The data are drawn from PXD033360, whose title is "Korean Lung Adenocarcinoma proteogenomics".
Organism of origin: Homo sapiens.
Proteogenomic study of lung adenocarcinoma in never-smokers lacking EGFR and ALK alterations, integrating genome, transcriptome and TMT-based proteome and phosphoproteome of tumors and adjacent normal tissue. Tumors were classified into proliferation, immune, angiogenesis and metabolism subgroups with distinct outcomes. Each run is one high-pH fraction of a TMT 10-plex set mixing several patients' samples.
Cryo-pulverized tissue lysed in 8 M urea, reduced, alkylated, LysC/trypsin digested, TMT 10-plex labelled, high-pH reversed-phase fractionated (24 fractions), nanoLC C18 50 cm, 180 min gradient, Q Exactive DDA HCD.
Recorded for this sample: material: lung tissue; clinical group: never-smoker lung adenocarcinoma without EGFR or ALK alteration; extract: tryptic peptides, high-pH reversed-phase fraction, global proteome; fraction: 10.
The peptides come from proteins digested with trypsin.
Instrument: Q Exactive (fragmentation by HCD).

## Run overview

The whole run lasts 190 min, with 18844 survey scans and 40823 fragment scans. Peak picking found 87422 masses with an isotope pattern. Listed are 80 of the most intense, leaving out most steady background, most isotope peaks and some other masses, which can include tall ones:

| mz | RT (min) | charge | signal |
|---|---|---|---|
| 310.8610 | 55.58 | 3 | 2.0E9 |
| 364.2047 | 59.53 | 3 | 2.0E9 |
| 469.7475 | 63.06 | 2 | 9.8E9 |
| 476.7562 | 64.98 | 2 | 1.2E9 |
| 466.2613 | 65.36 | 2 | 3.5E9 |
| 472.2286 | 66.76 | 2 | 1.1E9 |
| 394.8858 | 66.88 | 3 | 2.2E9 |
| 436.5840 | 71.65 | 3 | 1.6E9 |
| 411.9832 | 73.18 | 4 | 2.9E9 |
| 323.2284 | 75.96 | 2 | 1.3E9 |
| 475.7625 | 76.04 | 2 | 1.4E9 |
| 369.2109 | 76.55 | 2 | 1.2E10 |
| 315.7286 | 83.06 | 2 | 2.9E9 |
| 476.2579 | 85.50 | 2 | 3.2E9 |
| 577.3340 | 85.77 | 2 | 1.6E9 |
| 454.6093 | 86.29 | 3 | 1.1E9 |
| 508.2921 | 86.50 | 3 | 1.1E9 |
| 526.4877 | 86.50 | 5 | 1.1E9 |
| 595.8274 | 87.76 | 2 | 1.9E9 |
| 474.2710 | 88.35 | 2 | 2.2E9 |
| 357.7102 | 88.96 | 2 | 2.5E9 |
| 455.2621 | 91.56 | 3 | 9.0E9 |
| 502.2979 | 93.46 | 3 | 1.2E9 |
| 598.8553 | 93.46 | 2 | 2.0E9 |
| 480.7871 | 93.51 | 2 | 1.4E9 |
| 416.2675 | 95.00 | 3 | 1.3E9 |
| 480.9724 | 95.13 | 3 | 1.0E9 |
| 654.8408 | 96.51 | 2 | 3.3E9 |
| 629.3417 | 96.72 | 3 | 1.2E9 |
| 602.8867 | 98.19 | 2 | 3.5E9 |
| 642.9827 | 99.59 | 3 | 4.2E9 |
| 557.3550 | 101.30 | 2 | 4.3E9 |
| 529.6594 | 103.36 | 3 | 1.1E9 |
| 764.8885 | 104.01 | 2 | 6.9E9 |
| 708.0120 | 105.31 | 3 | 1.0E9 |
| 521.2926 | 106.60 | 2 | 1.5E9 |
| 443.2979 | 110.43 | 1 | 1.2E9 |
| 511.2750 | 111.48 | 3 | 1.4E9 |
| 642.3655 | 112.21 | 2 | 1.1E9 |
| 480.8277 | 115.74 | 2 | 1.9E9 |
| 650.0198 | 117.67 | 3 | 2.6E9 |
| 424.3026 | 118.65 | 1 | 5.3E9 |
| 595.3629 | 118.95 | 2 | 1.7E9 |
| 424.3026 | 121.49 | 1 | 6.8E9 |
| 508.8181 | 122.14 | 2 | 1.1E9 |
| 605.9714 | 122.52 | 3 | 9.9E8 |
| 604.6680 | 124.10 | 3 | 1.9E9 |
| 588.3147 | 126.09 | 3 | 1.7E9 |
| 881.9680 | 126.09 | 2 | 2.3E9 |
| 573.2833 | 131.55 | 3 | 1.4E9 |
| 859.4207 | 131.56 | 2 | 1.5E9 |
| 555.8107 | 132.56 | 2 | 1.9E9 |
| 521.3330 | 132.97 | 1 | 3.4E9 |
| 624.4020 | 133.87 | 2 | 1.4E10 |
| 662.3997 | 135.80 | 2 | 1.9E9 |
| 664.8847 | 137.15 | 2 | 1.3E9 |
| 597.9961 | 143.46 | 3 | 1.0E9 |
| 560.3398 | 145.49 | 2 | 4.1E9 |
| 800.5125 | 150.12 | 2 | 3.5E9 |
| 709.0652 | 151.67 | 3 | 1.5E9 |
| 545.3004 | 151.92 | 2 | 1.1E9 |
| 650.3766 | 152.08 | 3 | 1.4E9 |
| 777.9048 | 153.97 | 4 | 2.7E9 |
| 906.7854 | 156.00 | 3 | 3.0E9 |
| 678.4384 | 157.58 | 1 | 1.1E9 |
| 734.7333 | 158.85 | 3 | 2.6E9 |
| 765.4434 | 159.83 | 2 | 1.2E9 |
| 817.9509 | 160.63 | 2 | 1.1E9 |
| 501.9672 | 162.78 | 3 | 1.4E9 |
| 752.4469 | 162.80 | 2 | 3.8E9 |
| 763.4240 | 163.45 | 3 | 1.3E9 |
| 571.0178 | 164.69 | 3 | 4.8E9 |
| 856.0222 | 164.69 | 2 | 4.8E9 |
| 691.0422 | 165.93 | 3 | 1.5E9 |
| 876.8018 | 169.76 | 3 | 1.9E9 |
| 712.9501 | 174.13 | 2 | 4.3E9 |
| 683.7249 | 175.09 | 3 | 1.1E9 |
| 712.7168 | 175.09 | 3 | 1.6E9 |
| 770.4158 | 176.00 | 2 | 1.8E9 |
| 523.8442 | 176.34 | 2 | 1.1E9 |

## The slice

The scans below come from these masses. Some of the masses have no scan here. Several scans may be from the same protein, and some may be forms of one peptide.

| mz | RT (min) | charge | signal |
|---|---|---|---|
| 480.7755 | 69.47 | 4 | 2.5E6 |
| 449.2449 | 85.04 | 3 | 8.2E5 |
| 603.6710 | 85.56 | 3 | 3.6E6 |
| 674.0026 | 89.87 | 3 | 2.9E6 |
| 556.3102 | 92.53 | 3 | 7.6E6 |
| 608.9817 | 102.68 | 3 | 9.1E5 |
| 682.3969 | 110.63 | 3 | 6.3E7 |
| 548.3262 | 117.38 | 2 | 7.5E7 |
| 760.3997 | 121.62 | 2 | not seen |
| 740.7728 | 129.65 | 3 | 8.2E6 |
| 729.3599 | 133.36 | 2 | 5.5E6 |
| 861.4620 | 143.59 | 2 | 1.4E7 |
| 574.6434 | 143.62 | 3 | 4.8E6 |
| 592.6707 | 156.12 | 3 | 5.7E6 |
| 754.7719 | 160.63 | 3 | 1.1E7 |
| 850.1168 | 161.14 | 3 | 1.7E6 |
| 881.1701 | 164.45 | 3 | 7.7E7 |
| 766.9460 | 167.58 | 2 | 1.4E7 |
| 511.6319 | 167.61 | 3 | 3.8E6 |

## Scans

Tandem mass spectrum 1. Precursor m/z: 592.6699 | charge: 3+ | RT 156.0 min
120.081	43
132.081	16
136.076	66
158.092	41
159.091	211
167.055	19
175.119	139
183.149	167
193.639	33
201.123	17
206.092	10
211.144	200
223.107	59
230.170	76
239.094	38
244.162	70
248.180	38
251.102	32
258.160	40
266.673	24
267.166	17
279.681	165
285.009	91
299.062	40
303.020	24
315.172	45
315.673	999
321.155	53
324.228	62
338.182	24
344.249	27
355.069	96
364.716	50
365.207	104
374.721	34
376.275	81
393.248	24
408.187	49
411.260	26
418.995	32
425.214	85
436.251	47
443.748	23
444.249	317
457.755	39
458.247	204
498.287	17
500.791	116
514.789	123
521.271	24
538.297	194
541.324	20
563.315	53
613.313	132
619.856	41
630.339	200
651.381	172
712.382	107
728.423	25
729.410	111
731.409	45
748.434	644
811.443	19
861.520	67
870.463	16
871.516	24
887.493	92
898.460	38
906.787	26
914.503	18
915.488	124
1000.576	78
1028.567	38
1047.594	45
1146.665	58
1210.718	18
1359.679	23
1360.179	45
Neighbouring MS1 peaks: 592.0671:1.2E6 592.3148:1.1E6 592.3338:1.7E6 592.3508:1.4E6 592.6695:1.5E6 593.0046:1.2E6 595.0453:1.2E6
Assignment: (+229.16)-REDVWLPLISYR (0.99)
From: Cohesin subunit SA-1 (STAG1, Q8WVM7)
Fragment matches:
- 136.08: immonium Y
- 158.09: y1-NH3
- 159.09: immonium W
- 175.12: y1
- 183.15: int(LP-CO)
- 193.64: b1²⁺
- 201.12: int(IS)
- 211.14: int(LP)
- 223.11: int(SY-CO)
- 230.17: intact tag
- 251.10: int(SY)
- 258.16: b2²⁺
- 315.67: b3²⁺
- 321.16: y2-NH3
- 324.23: int(LPL)
- 338.18: y2
- 365.21: b4²⁺
- 374.72: y6²⁺
- 408.19: y3-NH3
- 411.26: int(PLIS)
- 425.21: y3
- 458.25: b5²⁺
- 498.29: b2-NH3
- 514.79: b6²⁺
- 521.27: y4-NH3
- 538.30: y4
- 563.32: b7²⁺
- 613.31: b3-NH3
- 619.86: b8²⁺
- 630.34: b3
- 651.38: y5
- 712.38: b4-NH3
- 729.41: b4
- 731.41: y6-NH3
- 748.43: y6
- 861.52: y7
- 887.49: a5
- 898.46: b5-NH3
- 915.49: b5
- 1000.58: a6
- 1028.57: b6
- 1047.59: y8
- 1146.67: y9

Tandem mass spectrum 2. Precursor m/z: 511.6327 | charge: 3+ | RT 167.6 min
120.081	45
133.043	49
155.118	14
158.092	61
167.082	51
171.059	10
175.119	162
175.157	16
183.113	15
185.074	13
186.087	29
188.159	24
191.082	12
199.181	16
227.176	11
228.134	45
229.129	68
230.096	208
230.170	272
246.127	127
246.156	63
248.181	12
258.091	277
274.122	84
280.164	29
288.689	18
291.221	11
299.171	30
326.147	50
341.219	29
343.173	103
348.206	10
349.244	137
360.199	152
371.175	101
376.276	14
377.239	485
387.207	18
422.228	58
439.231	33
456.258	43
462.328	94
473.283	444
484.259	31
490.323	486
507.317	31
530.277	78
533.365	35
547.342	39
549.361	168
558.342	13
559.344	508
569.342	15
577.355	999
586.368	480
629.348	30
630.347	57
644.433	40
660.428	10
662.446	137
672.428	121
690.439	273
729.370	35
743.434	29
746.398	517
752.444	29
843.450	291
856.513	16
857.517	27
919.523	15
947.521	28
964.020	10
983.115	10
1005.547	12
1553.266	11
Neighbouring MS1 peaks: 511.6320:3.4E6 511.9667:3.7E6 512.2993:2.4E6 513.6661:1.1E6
Assignment: (+229.16)-FLSLPC(+57.02)ILNAR (0.99)
From: L-lactate dehydrogenase B chain (LDHB, P07195)
Fragment matches:
- 120.08: immonium F
- 133.04: immonium C(cam)
- 158.09: y1-NH3
- 175.12: y1
- 186.09: int(NA)
- 199.18: int(IL-CO)
- 227.18: int(IL)
- 228.13: int(LN)
- 229.13: y2-NH3
- 230.10: int(PC(+57.02)-CO)
- 230.17: intact tag
- 246.13: int(C(+57.02)I-CO)
- 246.16: y2
- 258.09: int(PC(+57.02))
- 274.12: int(C(+57.02)I)
- 299.17: int(LNA)
- 341.22: int(ILN)
- 343.17: y3-NH3
- 349.24: a1
- 360.20: y3
- 371.18: int(LPC(+57.02))
- 377.24: b1
- 387.21: int(C(+57.02)IL)
- 422.23: y7²⁺
- 456.26: y4-NH3
- 462.33: a2
- 473.28: y4
- 484.26: int(LPC(+57.02)I)
- 490.32: b2
- 549.36: a3
- 559.34: b3-H2O
- 569.34: y5-NH3
- 577.36: b3
- 586.37: y5
- 662.45: a4
- 672.43: b4-H2O
- 690.44: b4
- 729.37: y6-NH3
- 746.40: y6
- 843.45: y7
- 919.52: a6
- 947.52: b6

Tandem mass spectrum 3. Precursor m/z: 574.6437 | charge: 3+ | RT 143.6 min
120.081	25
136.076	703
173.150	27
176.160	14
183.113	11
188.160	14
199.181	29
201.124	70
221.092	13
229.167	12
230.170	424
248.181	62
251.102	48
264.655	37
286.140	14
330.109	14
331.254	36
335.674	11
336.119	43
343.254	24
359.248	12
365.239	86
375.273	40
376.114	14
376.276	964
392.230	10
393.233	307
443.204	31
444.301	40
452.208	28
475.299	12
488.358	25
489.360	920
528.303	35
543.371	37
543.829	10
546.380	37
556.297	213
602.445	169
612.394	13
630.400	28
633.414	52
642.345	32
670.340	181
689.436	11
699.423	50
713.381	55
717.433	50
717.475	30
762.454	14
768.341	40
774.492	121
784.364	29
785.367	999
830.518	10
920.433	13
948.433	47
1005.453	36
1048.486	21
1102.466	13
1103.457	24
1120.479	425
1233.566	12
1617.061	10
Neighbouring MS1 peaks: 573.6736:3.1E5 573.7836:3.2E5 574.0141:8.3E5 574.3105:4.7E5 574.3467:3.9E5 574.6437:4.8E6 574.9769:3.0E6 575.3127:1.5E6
Assignment: (+229.16)-YYNDYGDIIK(+229.16) (0.99)
From: Cohesin subunit SA-1 (STAG1, Q8WVM7) (or a close relative)
Fragment matches:
- 136.08: immonium Y
- 221.09: int(YG)
- 230.17: intact tag
- 286.14: int(GDI)
- 336.12: int(DYG)
- 359.25: y1-NH3
- 365.24: a1
- 376.28: y1
- 393.23: b1
- 489.36: y2
- 528.30: a2
- 556.30: b2
- 602.45: y3
- 642.35: a3
- 670.34: b3
- 717.48: y4
- 768.34: b4-NH3
- 774.49: y5
- 785.37: b4
- 920.43: a5
- 948.43: b5
- 1005.45: b6
- 1102.47: b7-H2O
- 1103.46: b7-NH3
- 1120.48: b7
- 1233.57: b8

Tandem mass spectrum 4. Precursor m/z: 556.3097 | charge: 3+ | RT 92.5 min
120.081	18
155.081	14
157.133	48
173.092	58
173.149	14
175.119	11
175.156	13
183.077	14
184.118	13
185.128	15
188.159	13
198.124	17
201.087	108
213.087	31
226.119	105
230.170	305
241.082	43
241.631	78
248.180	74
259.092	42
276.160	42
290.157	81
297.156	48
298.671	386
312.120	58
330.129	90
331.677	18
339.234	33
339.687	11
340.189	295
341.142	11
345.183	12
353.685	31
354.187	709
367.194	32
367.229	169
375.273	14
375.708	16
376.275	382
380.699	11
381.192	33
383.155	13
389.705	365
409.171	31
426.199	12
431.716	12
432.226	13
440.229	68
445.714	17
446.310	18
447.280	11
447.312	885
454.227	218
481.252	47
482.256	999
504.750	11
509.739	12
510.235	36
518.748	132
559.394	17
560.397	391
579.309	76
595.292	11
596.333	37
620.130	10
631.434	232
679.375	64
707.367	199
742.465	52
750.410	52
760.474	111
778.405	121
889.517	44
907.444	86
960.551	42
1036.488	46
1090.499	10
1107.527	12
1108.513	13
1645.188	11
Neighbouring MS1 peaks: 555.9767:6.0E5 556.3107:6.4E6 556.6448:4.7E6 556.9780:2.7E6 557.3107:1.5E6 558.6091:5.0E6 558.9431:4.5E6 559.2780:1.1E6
Assignment: (+229.16)-HDPQAEEALAK(+229.16) (0.99)
From: Cohesin subunit SA-1 (STAG1, Q8WVM7)
Fragment matches:
- 157.13: int(AL-CO)
- 173.09: int(AE-CO)
- 183.08: int(AE-H2O)
- 184.12: b1²⁺
- 185.13: int(AL)
- 198.12: int(PQ-CO)
- 201.09: int(AE)
- 213.09: int(DP)
- 226.12: int(PQ)
- 230.17: intact tag
- 241.08: int(EE-H2O)
- 241.63: b2²⁺
- 259.09: int(EE)
- 290.16: b3²⁺
- 297.16: int(PQA)
- 312.12: int(AEE-H2O)
- 330.13: int(AEE)
- 339.23: a1
- 341.14: int(DPQ)
- 345.18: b4-H2O²⁺
- 354.19: b4²⁺
- 367.23: b1
- 376.28: y1
- 380.70: b5-H2O²⁺
- 381.19: b5-NH3²⁺
- 389.71: b5²⁺
- 426.20: int(PQAE)
- 445.71: b6-NH3²⁺
- 447.31: y2
- 454.23: b6²⁺
- 482.26: b2
- 509.74: b7-H2O²⁺
- 510.24: b7-NH3²⁺
- 518.75: b7²⁺
- 560.40: y3
- 579.31: b3
- 631.43: y4
- 679.38: a4
- 707.37: b4
- 742.47: y5-H2O
- 750.41: a5
- 760.47: y5
- 778.41: b5
- 889.52: y6
- 907.44: b6
- 960.55: y7
- 1036.49: b7
- 1090.50: b8-NH3
- 1107.53: b8

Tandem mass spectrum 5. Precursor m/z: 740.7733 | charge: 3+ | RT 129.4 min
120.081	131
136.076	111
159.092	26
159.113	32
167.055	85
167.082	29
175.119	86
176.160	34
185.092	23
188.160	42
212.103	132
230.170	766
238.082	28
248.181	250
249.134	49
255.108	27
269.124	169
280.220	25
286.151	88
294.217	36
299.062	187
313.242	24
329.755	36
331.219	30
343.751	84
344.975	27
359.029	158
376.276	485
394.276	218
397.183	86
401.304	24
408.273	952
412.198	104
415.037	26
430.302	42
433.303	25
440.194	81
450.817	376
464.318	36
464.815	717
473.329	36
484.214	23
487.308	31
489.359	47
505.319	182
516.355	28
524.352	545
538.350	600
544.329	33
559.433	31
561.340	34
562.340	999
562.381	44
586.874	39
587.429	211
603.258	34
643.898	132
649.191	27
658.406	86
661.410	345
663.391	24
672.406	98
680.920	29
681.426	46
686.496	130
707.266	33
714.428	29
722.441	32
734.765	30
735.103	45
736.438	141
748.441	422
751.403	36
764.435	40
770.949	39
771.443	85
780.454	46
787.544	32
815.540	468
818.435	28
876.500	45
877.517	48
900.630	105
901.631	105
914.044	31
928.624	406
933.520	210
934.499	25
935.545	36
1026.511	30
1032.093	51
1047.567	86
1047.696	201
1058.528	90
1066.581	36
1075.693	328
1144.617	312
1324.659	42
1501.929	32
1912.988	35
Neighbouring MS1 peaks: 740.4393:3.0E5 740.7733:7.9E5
Assignment: (+229.16)-K(+229.16)VELFPNGQSVGEK(+229.16) via the M+1 peak (0.99)
From: Pulmonary surfactant-associated protein D (SFTPD, P35247)
Fragment matches:
- 120.08: immonium F
- 212.10: int(PN)
- 230.17: intact tag
- 269.12: int(PNG)
- 294.22: b1²⁺
- 343.75: b2²⁺
- 376.28: y1
- 397.18: int(PNGQ)
- 408.27: b3²⁺
- 464.82: b4²⁺
- 484.21: int(PNGQS)
- 487.31: y2-H2O
- 505.32: y2
- 538.35: b5²⁺
- 544.33: y3-H2O
- 559.43: a1
- 562.34: y3
- 586.87: b6²⁺
- 587.43: b1
- 643.90: b7²⁺
- 661.41: y4
- 672.41: b8²⁺
- 686.50: b2
- 734.77: p-NH3³⁺
- 735.10: p-NH3³⁺ isotope
- 736.44: b9²⁺
- 748.44: y5
- 770.95: b10-H2O²⁺
- 771.44: b10-NH3²⁺
- 787.54: a3
- 815.54: b3
- 876.50: y6
- 900.63: a4
- 901.63: a4 isotope
- 928.62: b4
- 933.52: y7
- 1047.57: y8
- 1047.70: a5
- 1075.69: b5
- 1144.62: y9

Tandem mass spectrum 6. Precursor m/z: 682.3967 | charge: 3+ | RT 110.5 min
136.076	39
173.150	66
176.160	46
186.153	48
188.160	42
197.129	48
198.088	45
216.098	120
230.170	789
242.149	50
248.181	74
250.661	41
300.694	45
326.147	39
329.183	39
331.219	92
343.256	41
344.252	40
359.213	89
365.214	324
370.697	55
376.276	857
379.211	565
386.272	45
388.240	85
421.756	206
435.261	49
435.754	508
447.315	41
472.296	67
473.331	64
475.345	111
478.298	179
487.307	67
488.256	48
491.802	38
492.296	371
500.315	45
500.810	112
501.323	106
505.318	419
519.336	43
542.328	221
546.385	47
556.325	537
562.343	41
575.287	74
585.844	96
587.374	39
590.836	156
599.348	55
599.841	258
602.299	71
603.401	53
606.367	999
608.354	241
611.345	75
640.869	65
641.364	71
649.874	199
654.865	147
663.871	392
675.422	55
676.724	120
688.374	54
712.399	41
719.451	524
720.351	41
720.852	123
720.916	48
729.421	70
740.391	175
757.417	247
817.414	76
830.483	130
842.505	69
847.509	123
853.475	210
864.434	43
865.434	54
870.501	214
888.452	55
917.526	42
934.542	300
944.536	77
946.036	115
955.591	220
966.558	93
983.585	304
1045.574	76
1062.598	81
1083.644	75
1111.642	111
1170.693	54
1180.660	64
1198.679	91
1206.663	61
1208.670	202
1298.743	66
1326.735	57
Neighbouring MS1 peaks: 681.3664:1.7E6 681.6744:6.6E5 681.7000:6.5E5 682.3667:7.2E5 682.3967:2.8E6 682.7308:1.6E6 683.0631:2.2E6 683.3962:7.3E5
Assignment: (+229.16)-RNQELLQSQLTEK(+229.16) (0.99)
From: General vesicular transport factor p115 (USO1, O60763)
Fragment matches:
- 198.09: int(QS-H2O)
- 216.10: int(QS)
- 230.17: intact tag
- 242.15: b2-NH3²⁺
- 250.66: b2²⁺
- 329.18: int(LQS)
- 370.70: b4-NH3²⁺
- 376.28: y1
- 379.21: b4²⁺
- 386.27: b1
- 435.75: b5²⁺
- 487.31: y2-H2O
- 492.30: b6²⁺
- 500.32: b2
- 505.32: y2
- 556.33: b7²⁺
- 590.84: b8-H2O²⁺
- 599.84: b8²⁺
- 606.37: y3
- 611.35: b3-NH3
- 654.87: b9-H2O²⁺
- 663.87: b9²⁺
- 676.72: p-NH3³⁺
- 719.45: y4
- 729.42: a4
- 740.39: b4-NH3
- 757.42: b4
- 830.48: y5-NH3
- 842.51: a5
- 847.51: y5
- 853.48: b5-NH3
- 870.50: b5
- 934.54: y6
- 955.59: a6
- 966.56: b6-NH3
- 983.59: b6
- 1045.57: y7-NH3
- 1062.60: y7
- 1083.64: a7
- 1111.64: b7
- 1180.66: b8-H2O
- 1198.68: b8
- 1298.74: a9
- 1326.74: b9

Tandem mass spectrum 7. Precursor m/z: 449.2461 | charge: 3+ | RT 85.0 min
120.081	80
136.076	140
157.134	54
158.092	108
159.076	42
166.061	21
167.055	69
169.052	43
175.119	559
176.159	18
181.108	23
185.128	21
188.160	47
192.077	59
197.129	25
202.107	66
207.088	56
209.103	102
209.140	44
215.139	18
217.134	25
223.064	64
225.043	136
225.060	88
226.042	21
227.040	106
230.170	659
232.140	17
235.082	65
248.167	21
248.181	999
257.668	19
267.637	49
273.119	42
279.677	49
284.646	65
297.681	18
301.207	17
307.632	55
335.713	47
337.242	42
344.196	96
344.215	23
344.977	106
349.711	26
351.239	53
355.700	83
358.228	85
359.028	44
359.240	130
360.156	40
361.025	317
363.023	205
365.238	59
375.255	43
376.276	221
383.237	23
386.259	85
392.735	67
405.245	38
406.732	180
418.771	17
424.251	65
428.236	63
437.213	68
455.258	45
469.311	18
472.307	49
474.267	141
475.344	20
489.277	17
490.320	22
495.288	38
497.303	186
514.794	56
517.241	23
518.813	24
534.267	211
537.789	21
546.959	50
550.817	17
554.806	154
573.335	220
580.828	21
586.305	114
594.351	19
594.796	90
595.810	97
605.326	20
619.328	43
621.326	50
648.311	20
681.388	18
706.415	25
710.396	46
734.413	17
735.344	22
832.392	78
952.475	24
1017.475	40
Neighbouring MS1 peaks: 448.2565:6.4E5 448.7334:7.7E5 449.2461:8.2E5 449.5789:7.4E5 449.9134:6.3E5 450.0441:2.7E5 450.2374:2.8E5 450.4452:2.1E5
Assignment: (+229.16)-QRPSNPFDR (0.99)
From: Palmitoyltransferase ZDHHC12 (ZDHHC12, Q96GR4)
Fragment matches:
- 120.08: immonium F
- 158.09: y1-NH3
- 175.12: y1
- 230.17: intact tag
- 257.67: b2²⁺
- 267.64: y4²⁺
- 273.12: y2-NH3
- 297.68: b3-NH3²⁺
- 349.71: b4²⁺
- 358.23: b1
- 360.16: int(PFD)
- 406.73: b5²⁺
- 437.21: y3
- 455.26: b6²⁺
- 497.30: b2-NH3
- 517.24: y4-NH3
- 534.27: y4
- 586.31: b8²⁺
- 594.35: b3-NH3
- 648.31: y5
- 681.39: b4-NH3
- 735.34: y6
- 832.39: y7

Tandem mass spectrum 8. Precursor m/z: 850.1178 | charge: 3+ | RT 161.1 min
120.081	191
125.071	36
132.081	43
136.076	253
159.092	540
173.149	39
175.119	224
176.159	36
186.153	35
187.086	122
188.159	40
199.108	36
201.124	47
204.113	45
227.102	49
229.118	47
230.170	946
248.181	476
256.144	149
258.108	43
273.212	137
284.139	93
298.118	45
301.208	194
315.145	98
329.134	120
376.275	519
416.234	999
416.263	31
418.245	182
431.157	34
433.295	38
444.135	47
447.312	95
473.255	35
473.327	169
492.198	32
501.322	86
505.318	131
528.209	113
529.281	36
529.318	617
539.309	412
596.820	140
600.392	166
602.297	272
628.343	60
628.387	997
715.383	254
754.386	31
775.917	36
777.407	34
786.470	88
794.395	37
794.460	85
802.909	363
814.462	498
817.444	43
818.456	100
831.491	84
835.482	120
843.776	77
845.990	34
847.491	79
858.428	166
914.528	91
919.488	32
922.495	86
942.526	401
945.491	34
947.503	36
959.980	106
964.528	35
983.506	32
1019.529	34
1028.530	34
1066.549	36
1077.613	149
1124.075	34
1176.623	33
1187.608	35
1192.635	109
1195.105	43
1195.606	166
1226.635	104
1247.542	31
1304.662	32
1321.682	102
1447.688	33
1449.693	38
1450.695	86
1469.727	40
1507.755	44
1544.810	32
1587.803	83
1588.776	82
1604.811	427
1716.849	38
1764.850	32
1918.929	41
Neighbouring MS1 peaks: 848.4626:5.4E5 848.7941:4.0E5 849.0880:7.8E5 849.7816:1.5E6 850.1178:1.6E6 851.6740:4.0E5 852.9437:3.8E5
Assignment: (+229.16)-ADLVWQPWEDLESSREK(+229.16) via the M+2 peak (0.99)
From: Mitotic deacetylase-associated SANT domain protein (MIDEAS, Q6PJG2)
Fragment matches:
- 159.09: immonium W
- 201.12: int(DL-CO)
- 229.12: int(DL)
- 230.17: intact tag
- 256.14: int(PW-CO)
- 273.21: a1
- 284.14: int(PW)
- 301.21: b1
- 315.15: int(WQ)
- 376.28: y1
- 416.23: b2
- 418.25: y5²⁺
- 431.16: int(WED)
- 501.32: a3
- 505.32: y2
- 528.21: int(PWED)
- 529.32: b3
- 539.31: y7²⁺
- 596.82: y8²⁺
- 600.39: a4
- 628.39: b4
- 754.39: y10²⁺
- 786.47: a5
- 794.40: y11-NH3²⁺
- 802.91: y11²⁺
- 814.46: b5
- 818.46: y5-NH3
- 835.48: y5
- 843.78: p-NH3³⁺
- 858.43: y12-NH3²⁺
- 914.53: a6
- 942.53: b6
- 947.50: y6-NH3
- 959.98: y13²⁺
- 964.53: y6
- 1077.61: y7
- 1192.64: y8
- 1304.66: y9-NH3
- 1321.68: y9
- 1469.73: b10
- 1507.76: y10
- 1604.81: y11

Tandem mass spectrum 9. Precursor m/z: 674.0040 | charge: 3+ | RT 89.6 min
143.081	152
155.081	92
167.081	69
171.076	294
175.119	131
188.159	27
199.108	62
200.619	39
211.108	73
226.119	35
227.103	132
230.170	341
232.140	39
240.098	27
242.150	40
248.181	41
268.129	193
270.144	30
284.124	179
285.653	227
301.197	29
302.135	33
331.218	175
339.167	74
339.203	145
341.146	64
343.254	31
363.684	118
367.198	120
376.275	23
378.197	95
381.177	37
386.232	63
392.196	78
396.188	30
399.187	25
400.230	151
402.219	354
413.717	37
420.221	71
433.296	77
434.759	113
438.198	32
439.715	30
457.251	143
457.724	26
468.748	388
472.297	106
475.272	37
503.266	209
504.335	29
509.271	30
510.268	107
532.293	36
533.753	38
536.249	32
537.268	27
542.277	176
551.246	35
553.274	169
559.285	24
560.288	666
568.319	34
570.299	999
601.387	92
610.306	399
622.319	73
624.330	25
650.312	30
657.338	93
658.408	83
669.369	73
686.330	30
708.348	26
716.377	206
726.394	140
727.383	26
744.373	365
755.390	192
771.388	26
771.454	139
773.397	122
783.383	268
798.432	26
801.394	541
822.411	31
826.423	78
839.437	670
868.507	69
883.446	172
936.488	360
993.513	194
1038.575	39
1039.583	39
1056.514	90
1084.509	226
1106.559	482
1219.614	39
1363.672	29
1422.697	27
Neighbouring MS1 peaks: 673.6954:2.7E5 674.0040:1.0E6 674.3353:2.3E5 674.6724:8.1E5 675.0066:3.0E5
Assignment: (+229.16)-GDTGPSGP(+15.99)P(+15.99)GPP(+15.99)GVP(+15.99)GPAGR (0.90)
From: Pulmonary surfactant-associated protein D (SFTPD, P35247)
Fragment matches:
- 143.08: int(GP(+15.99)-CO)
- 155.08: int(GP)
- 171.08: int(GP(+15.99))
- 175.12: y1
- 199.11: int(P(+15.99)P(+15.99)-CO)
- 200.62: y4²⁺
- 211.11: int(PP(+15.99))
- 226.12: int(GPA)
- 227.10: int(P(+15.99)P(+15.99))
- 230.17: intact tag
- 232.14: y2
- 268.13: int(P(+15.99)GP)
- 270.14: int(P(+15.99)GV)
- 284.12: int(GP(+15.99)P(+15.99))
- 285.65: y6²⁺
- 339.17: int(P(+15.99)GPA)
- 341.15: int(GP(+15.99)P(+15.99)G)
- 367.20: int(PP(+15.99)GV)
- 381.18: int(P(+15.99)P(+15.99)GP)
- 396.19: int(P(+15.99)GPAG)
- 400.23: y4
- 402.22: b2
- 420.22: y9²⁺
- 438.20: int(P(+15.99)GPP(+15.99)G)
- 457.25: y5
- 468.75: y10²⁺
- 475.27: a3
- 503.27: b3
- 532.29: a4
- 537.27: int(P(+15.99)GPP(+15.99)GV)
- 542.28: b4-H2O
- 551.25: int(P(+15.99)P(+15.99)GPP(+15.99)G)
- 553.27: y6-NH3
- 560.29: b4
- 570.30: y6
- 610.31: y13²⁺
- 657.34: b5
- 669.37: y7
- 716.38: a6
- 726.39: y8
- 744.37: b6
- 773.40: a7
- 783.38: b7-H2O
- 801.39: b7
- 822.41: y9-NH3
- 839.44: y9
- 936.49: y10
- 993.51: y11
- 1056.51: a10
- 1084.51: b10
- 1106.56: y12
- 1219.61: y13

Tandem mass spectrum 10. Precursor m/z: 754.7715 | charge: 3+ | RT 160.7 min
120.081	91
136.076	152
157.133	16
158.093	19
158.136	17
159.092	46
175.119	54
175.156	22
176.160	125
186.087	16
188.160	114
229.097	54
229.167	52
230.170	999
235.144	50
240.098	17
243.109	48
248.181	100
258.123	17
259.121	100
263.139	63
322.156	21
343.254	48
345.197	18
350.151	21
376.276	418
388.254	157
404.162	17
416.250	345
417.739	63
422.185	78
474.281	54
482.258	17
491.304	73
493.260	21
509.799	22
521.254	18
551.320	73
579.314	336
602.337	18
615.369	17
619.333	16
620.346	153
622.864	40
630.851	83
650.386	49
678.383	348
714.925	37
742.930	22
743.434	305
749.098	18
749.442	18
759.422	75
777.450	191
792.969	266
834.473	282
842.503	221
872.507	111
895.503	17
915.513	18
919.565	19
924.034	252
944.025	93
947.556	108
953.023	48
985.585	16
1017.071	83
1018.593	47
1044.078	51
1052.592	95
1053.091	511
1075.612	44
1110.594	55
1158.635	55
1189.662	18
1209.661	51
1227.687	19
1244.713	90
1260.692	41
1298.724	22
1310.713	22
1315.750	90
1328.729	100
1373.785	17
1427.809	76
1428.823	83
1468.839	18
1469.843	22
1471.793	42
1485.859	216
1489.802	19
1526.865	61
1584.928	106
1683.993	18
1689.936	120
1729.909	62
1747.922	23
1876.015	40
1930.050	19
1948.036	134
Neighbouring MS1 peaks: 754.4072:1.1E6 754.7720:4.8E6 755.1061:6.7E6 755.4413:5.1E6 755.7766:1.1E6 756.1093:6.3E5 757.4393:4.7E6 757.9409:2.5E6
Assignment: (+229.16)-WYVVGLAGNAILREDK(+229.16) (0.99)
From: Neutrophil gelatinase-associated lipocalin (LCN2, P80188)
Fragment matches:
- 136.08: immonium Y
- 158.09: int(NA-CO)
- 159.09: immonium W
- 186.09: int(NA)
- 230.17: intact tag
- 235.14: int(YV-CO)
- 243.11: int(AGN)
- 263.14: int(YV)
- 376.28: y1
- 388.25: a1
- 416.25: b1
- 474.28: y2-NH3
- 491.30: y2
- 551.32: a2
- 579.31: b2
- 602.34: y3-H2O
- 620.35: y3
- 622.86: y9²⁺
- 650.39: a3
- 678.38: b3
- 714.93: y11²⁺
- 743.43: y12²⁺
- 749.10: p-NH3³⁺
- 759.42: y4-NH3
- 777.45: b4
- 792.97: y13²⁺
- 834.47: b5
- 842.50: y14²⁺
- 872.51: y5-NH3
- 915.51: y15-NH3²⁺
- 919.57: a6
- 924.03: y15²⁺
- 944.03: b15²⁺
- 947.56: b6
- 985.59: y6-NH3
- 1018.59: b7
- 1075.61: b8
- 1189.66: b9
- 1227.69: y9-NH3
- 1244.71: y9
- 1260.69: b10
- 1298.72: y10-NH3
- 1315.75: y10
- 1373.79: b11
- 1469.84: b12-NH3
- 1485.86: y12
- 1584.93: y13
- 1683.99: y14

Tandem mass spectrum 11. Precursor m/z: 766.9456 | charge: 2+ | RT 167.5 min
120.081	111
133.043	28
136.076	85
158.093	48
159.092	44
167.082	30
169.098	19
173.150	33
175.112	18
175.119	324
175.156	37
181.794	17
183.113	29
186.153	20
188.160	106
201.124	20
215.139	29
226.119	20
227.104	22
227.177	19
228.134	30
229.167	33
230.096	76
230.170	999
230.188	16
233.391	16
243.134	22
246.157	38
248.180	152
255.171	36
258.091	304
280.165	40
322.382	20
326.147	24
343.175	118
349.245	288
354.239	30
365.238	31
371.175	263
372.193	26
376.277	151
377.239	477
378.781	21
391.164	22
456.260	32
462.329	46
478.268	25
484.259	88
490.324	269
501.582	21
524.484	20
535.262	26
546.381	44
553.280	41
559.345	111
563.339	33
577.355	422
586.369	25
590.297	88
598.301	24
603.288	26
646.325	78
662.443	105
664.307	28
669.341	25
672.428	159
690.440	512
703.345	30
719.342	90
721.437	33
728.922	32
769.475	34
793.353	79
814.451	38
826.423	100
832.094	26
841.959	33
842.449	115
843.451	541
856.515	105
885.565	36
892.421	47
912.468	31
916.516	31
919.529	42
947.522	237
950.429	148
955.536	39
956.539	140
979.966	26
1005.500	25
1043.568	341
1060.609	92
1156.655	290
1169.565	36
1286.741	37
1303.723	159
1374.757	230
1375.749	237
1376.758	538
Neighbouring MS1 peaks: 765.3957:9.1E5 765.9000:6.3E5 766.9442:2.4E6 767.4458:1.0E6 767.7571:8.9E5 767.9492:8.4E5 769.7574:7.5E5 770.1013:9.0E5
The same neutral mass as scan 2, at another charge and at about the same time. Shared peaks include scan 2's b2, b3, b4, b6, y1, y2, y5 and y7.
Assignment: (+229.16)-FLSLPC(+57.02)ILNAR (0.99)
From: L-lactate dehydrogenase B chain (LDHB, P07195)
Fragment matches:
- 120.08: immonium F
- 133.04: immonium C(cam)
- 158.09: y1-NH3
- 175.12: y1
- 183.11: int(LS-H2O)
- 201.12: int(LS)
- 227.18: int(IL)
- 228.13: int(LN)
- 230.10: int(PC(+57.02)-CO)
- 230.17: intact tag
- 246.16: y2
- 258.09: int(PC(+57.02))
- 343.18: y3-NH3
- 349.25: a1
- 371.18: int(LPC(+57.02))
- 377.24: b1
- 456.26: y4-NH3
- 462.33: a2
- 484.26: int(LPC(+57.02)I)
- 490.32: b2
- 559.35: b3-H2O
- 577.36: b3
- 586.37: y5
- 598.30: int(PC(+57.02)ILN)
- 662.44: a4
- 669.34: int(PC(+57.02)ILNA)
- 672.43: b4-H2O
- 690.44: b4
- 769.48: b5-H2O
- 826.42: y7-NH3
- 843.45: y7
- 919.53: a6
- 947.52: b6
- 956.54: y8
- 1043.57: y9
- 1060.61: b7
- 1156.66: y10

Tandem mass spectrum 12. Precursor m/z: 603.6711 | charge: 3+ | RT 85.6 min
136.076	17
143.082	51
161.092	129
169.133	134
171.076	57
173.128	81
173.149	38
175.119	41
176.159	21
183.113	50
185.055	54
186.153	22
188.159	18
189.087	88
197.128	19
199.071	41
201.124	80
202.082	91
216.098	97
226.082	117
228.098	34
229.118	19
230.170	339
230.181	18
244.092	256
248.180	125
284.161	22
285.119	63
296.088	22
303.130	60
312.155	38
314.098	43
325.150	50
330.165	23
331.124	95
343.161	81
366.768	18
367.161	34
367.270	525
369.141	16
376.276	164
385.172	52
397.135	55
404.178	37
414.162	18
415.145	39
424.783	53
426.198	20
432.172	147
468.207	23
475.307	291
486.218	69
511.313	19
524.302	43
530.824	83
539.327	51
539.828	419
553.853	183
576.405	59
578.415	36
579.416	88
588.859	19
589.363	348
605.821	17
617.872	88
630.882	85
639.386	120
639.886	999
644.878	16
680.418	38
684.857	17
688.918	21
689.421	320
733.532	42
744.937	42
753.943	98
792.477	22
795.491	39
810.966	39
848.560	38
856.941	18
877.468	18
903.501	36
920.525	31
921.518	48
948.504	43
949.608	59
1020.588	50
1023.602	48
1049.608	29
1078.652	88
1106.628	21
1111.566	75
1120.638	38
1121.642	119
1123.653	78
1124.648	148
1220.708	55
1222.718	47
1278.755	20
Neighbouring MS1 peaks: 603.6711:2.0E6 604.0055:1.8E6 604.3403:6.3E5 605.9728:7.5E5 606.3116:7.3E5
Assignment: TSNEVTVETDK(+229.16)K(+229.16) (0.99)
From: Protein FAM114A2 (FAM114A2, Q9NRY5)
Fragment matches:
- 161.09: a2
- 171.08: b2-H2O
- 173.13: int(VT-CO)
- 183.11: int(VT-H2O)
- 189.09: b2
- 201.12: int(VT)
- 202.08: int(SN)
- 216.10: int(NE-CO)
- 226.08: int(NE-H2O)
- 229.12: int(EV)
- 230.17: intact tag
- 244.09: int(NE)
- 285.12: b3-H2O
- 303.13: b3
- 312.16: int(EVT-H2O)
- 325.15: int(NEV-H2O)
- 330.17: int(EVT)
- 331.12: int(SNE)
- 343.16: int(NEV)
- 367.27: y2²⁺
- 376.28: y1
- 404.18: a4
- 414.16: b4-H2O
- 415.15: b4-NH3
- 424.78: y3²⁺
- 432.17: b4
- 475.31: y4²⁺
- 530.82: y5-H2O²⁺
- 539.83: y5²⁺
- 589.36: y6²⁺
- 630.88: y7-H2O²⁺
- 639.89: y7²⁺
- 680.42: y8-H2O²⁺
- 689.42: y8²⁺
- 733.53: y2
- 744.94: y9-H2O²⁺
- 753.94: y9²⁺
- 810.97: y10²⁺
- 848.56: y3
- 949.61: y4
- 1078.65: y5
- 1278.76: y7

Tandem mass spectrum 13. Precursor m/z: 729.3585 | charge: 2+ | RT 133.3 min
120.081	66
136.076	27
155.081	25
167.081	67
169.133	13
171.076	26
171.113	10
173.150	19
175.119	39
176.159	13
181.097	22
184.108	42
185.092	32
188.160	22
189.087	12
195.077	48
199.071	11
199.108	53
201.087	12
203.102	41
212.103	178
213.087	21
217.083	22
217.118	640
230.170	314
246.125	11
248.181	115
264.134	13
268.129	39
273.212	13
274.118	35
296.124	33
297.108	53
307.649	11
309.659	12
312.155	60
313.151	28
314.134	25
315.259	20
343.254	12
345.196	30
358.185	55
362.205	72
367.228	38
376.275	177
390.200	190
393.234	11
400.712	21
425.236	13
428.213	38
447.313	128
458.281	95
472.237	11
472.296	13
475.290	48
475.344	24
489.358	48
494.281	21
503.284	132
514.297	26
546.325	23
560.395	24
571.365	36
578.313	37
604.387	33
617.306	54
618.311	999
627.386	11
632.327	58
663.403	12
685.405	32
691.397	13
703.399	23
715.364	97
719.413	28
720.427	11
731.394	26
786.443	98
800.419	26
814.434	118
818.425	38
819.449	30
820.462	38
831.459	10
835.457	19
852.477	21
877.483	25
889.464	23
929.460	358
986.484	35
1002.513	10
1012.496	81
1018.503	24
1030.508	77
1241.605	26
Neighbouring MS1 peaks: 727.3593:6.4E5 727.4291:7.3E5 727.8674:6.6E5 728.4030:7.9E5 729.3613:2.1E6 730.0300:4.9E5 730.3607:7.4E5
Assignment: (+229.16)-C(+57.02)LDPVDTPNPT (0.99)
From: Antileukoproteinase (SLPI, P03973)
Fragment matches:
- 184.11: int(PN-CO)
- 185.09: int(DP-CO)
- 189.09: int(DT-CO)
- 199.07: int(DT-H2O)
- 199.11: y2-H2O
- 212.10: int(PN)
- 213.09: int(DP)
- 217.08: int(DT)
- 217.12: y2
- 230.17: intact tag
- 312.16: int(DPV)
- 313.15: y3-H2O
- 314.13: y3-NH3
- 362.21: a1
- 390.20: b1
- 425.24: int(LDPV)
- 428.21: y4
- 475.29: a2
- 503.28: b2
- 618.31: b3
- 715.36: b4
- 786.44: a5
- 814.43: b5
- 929.46: b6
- 1002.51: a7
- 1012.50: b7-H2O
- 1030.51: b7
- 1241.61: b9

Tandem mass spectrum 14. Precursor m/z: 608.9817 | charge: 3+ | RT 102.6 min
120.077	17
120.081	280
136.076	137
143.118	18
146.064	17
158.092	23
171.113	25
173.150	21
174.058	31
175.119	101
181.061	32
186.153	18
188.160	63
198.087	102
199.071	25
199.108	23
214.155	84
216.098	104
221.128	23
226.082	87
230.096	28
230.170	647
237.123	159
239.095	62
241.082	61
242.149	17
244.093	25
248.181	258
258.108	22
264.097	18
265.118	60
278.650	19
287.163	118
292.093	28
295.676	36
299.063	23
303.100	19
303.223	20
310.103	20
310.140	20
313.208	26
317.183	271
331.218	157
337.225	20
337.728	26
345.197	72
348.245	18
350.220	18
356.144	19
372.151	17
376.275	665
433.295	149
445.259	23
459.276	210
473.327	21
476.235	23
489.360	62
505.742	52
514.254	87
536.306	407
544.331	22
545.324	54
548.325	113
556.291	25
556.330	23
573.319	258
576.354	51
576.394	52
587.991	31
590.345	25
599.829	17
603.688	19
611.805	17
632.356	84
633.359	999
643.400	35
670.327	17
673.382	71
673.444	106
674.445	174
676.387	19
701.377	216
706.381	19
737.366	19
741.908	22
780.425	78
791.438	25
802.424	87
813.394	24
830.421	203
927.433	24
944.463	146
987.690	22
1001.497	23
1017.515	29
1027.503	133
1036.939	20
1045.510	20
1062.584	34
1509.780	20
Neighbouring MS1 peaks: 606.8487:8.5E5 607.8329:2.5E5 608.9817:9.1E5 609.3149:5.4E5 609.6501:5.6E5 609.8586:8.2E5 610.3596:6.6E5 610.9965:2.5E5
Assignment: (+229.16)-TQNQENTFPC(+57.02)K(+229.16) (0.99)
From: Mitotic deacetylase-associated SANT domain protein (MIDEAS, Q6PJG2)
Fragment matches:
- 120.08: immonium F
- 198.09: int(NT-H2O)
- 216.10: int(NT)
- 226.08: int(EN-H2O)
- 230.17: intact tag
- 244.09: int(EN)
- 258.11: int(QE)
- 303.22: a1
- 317.18: y3²⁺
- 331.22: b1
- 372.15: int(NQE)
- 376.28: y1
- 459.28: b2
- 536.31: y2
- 545.32: a3
- 556.29: b3-NH3
- 573.32: b3
- 633.36: y3
- 673.38: a4
- 701.38: b4
- 780.43: y4
- 802.42: a5
- 813.39: b5-NH3
- 830.42: b5
- 927.43: b6-NH3
- 944.46: b6
- 1017.52: a7
- 1027.50: b7-H2O
- 1045.51: b7

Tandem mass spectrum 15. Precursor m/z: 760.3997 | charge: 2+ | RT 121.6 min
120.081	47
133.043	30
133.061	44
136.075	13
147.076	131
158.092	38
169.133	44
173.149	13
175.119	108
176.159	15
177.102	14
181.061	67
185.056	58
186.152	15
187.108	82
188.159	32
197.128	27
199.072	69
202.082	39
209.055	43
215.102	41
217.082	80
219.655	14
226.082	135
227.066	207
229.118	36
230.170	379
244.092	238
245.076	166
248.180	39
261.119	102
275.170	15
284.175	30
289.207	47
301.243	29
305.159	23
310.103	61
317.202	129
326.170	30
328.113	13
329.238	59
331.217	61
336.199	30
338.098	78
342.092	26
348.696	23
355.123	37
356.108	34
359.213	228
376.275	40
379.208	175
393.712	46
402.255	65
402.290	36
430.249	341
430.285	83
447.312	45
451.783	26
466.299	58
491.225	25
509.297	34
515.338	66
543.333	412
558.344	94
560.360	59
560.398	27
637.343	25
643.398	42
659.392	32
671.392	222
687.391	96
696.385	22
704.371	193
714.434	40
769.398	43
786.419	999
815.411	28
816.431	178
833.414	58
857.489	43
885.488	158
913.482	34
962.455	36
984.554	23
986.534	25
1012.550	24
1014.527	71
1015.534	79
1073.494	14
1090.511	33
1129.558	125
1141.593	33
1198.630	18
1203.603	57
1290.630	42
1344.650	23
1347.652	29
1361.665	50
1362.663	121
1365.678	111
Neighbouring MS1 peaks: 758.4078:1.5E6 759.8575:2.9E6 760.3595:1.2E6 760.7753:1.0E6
Assignment: (+229.16)-SLQEEPVEGFR (0.99)
From: Ubiquitin-conjugating enzyme E2 R2 (UBE2R2, Q712K3)
Fragment matches:
- 120.08: immonium F
- 158.09: y1-NH3
- 175.12: y1
- 230.17: intact tag
- 289.21: a1
- 305.16: y2-NH3
- 317.20: b1
- 379.21: y3
- 402.29: a2
- 430.29: b2
- 491.23: y4-NH3
- 558.34: b3
- 659.39: a4
- 687.39: b4
- 704.37: y6
- 815.41: y7-H2O
- 816.43: b5
- 833.41: y7
- 885.49: a6
- 913.48: b6
- 962.46: y8
- 984.55: a7
- 1012.55: b7
- 1073.49: y9-NH3
- 1090.51: y9
- 1141.59: b8
- 1203.60: y10

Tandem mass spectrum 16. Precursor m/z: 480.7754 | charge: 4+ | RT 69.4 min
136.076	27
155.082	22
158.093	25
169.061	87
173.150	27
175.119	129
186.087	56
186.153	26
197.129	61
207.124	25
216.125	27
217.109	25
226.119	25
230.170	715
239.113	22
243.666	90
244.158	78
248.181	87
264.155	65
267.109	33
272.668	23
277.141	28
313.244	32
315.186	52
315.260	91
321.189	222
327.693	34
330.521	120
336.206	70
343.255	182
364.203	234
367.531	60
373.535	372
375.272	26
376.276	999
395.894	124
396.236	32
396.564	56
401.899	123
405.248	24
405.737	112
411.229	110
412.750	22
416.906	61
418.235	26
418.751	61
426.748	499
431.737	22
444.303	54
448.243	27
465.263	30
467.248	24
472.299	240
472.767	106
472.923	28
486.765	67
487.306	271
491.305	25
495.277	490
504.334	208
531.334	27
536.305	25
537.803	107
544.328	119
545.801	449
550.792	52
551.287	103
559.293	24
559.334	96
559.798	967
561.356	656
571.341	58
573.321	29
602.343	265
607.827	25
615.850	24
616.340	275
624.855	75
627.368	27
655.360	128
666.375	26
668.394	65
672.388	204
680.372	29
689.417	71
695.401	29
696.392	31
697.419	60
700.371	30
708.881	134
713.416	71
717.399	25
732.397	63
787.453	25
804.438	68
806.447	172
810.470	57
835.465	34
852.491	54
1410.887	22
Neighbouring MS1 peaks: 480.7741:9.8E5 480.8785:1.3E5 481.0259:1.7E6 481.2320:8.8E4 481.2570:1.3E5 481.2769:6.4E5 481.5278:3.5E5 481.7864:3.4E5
Assignment: (+229.16)-IESHRHELQGQK(+229.16) (0.99)
From: Protein FAM114A2 (FAM114A2, Q9NRY5)
Fragment matches:
- 158.09: int(QG-CO)
- 186.09: int(QG)
- 230.17: intact tag
- 239.11: int(HE-CO)
- 244.16: y2-NH3²⁺
- 267.11: int(HE)
- 272.67: y3-NH3²⁺
- 315.26: a1
- 330.52: b6³⁺
- 343.26: b1
- 373.54: b7³⁺
- 376.28: y1
- 411.23: b8³⁺
- 418.24: b5-NH3²⁺
- 426.75: b5²⁺
- 444.30: a2
- 472.30: b2
- 472.92: b10³⁺
- 486.77: b6-NH3²⁺
- 487.31: y2-NH3
- 495.28: b6²⁺
- 504.33: y2
- 531.33: a3
- 544.33: y3-NH3
- 550.79: b7-H2O²⁺
- 551.29: b7-NH3²⁺
- 559.33: b3
- 559.80: b7²⁺
- 561.36: y3
- 607.83: b8-NH3²⁺
- 616.34: b8²⁺
- 668.39: a4
- 672.39: y4-NH3
- 680.37: b9²⁺
- 689.42: y4
- 696.39: b4
- 700.37: b10-NH3²⁺
- 708.88: b10²⁺
- 835.47: b5-NH3
- 852.49: b5

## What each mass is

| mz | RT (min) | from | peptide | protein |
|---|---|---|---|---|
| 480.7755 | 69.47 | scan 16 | (+229.16)-IESHRHELQGQK(+229.16) | FAM114A2 |
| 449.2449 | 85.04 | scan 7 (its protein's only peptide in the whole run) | (+229.16)-QRPSNPFDR | ZDHHC12 (rests on one peptide) |
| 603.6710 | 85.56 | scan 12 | TSNEVTVETDK(+229.16)K(+229.16) | FAM114A2 |
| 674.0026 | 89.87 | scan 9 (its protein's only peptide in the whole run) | (+229.16)-GDTGPSGP(+15.99)P(+15.99)GPP(+15.99)GVP(+15.99)GPAGR | SFTPD (rests on one peptide) |
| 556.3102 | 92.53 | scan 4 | (+229.16)-HDPQAEEALAK(+229.16) | STAG1 |
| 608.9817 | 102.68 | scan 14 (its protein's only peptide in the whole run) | (+229.16)-TQNQENTFPC(+57.02)K(+229.16) | MIDEAS (rests on one peptide) |
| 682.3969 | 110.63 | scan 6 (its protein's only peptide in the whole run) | (+229.16)-RNQELLQSQLTEK(+229.16) | USO1 (rests on one peptide) |
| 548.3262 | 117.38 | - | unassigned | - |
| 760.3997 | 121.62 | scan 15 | (+229.16)-SLQEEPVEGFR | UBE2R2 |
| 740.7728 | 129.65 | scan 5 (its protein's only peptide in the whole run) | (+229.16)-K(+229.16)VELFPNGQSVGEK(+229.16) via the M+1 peak | SFTPD (rests on one peptide) |
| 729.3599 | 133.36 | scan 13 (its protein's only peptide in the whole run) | (+229.16)-C(+57.02)LDPVDTPNPT | SLPI (rests on one peptide) |
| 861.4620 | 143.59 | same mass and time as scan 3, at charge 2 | (+229.16)-YYNDYGDIIK(+229.16) | STAG1 (or a close relative) |
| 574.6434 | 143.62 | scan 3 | (+229.16)-YYNDYGDIIK(+229.16) | STAG1 (or a close relative) |
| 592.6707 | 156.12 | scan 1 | (+229.16)-REDVWLPLISYR | STAG1 |
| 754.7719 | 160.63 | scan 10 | (+229.16)-WYVVGLAGNAILREDK(+229.16) | LCN2 |
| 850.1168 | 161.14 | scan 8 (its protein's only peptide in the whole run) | (+229.16)-ADLVWQPWEDLESSREK(+229.16) via the M+2 peak | MIDEAS (rests on one peptide) |
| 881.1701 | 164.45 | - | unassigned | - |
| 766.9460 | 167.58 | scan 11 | (+229.16)-FLSLPC(+57.02)ILNAR | LDHB |
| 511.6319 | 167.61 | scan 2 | (+229.16)-FLSLPC(+57.02)ILNAR | LDHB |

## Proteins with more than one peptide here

- Scans 1, 3 and 4: 3 peptides of Cohesin subunit SA-1 (STAG1, Q8WVM7). These scans cover residues 443-453, 896-905 and 1038-1049 of its 1258 residues. 1 of the peptides could also come from a close relative.
- Scans 5 and 9: 2 peptides of Pulmonary surfactant-associated protein D (SFTPD, P35247). These scans cover residues 100-119 and 250-263 of its 375 residues.
- Scans 8 and 14: 2 peptides of Mitotic deacetylase-associated SANT domain protein (MIDEAS, Q6PJG2). These scans cover residues 749-765 and 1031-1041 of its 1045 residues.
- Scans 12 and 16: 2 peptides of Protein FAM114A2 (FAM114A2, Q9NRY5). These scans cover residues 223-234 and 489-500 of its 505 residues.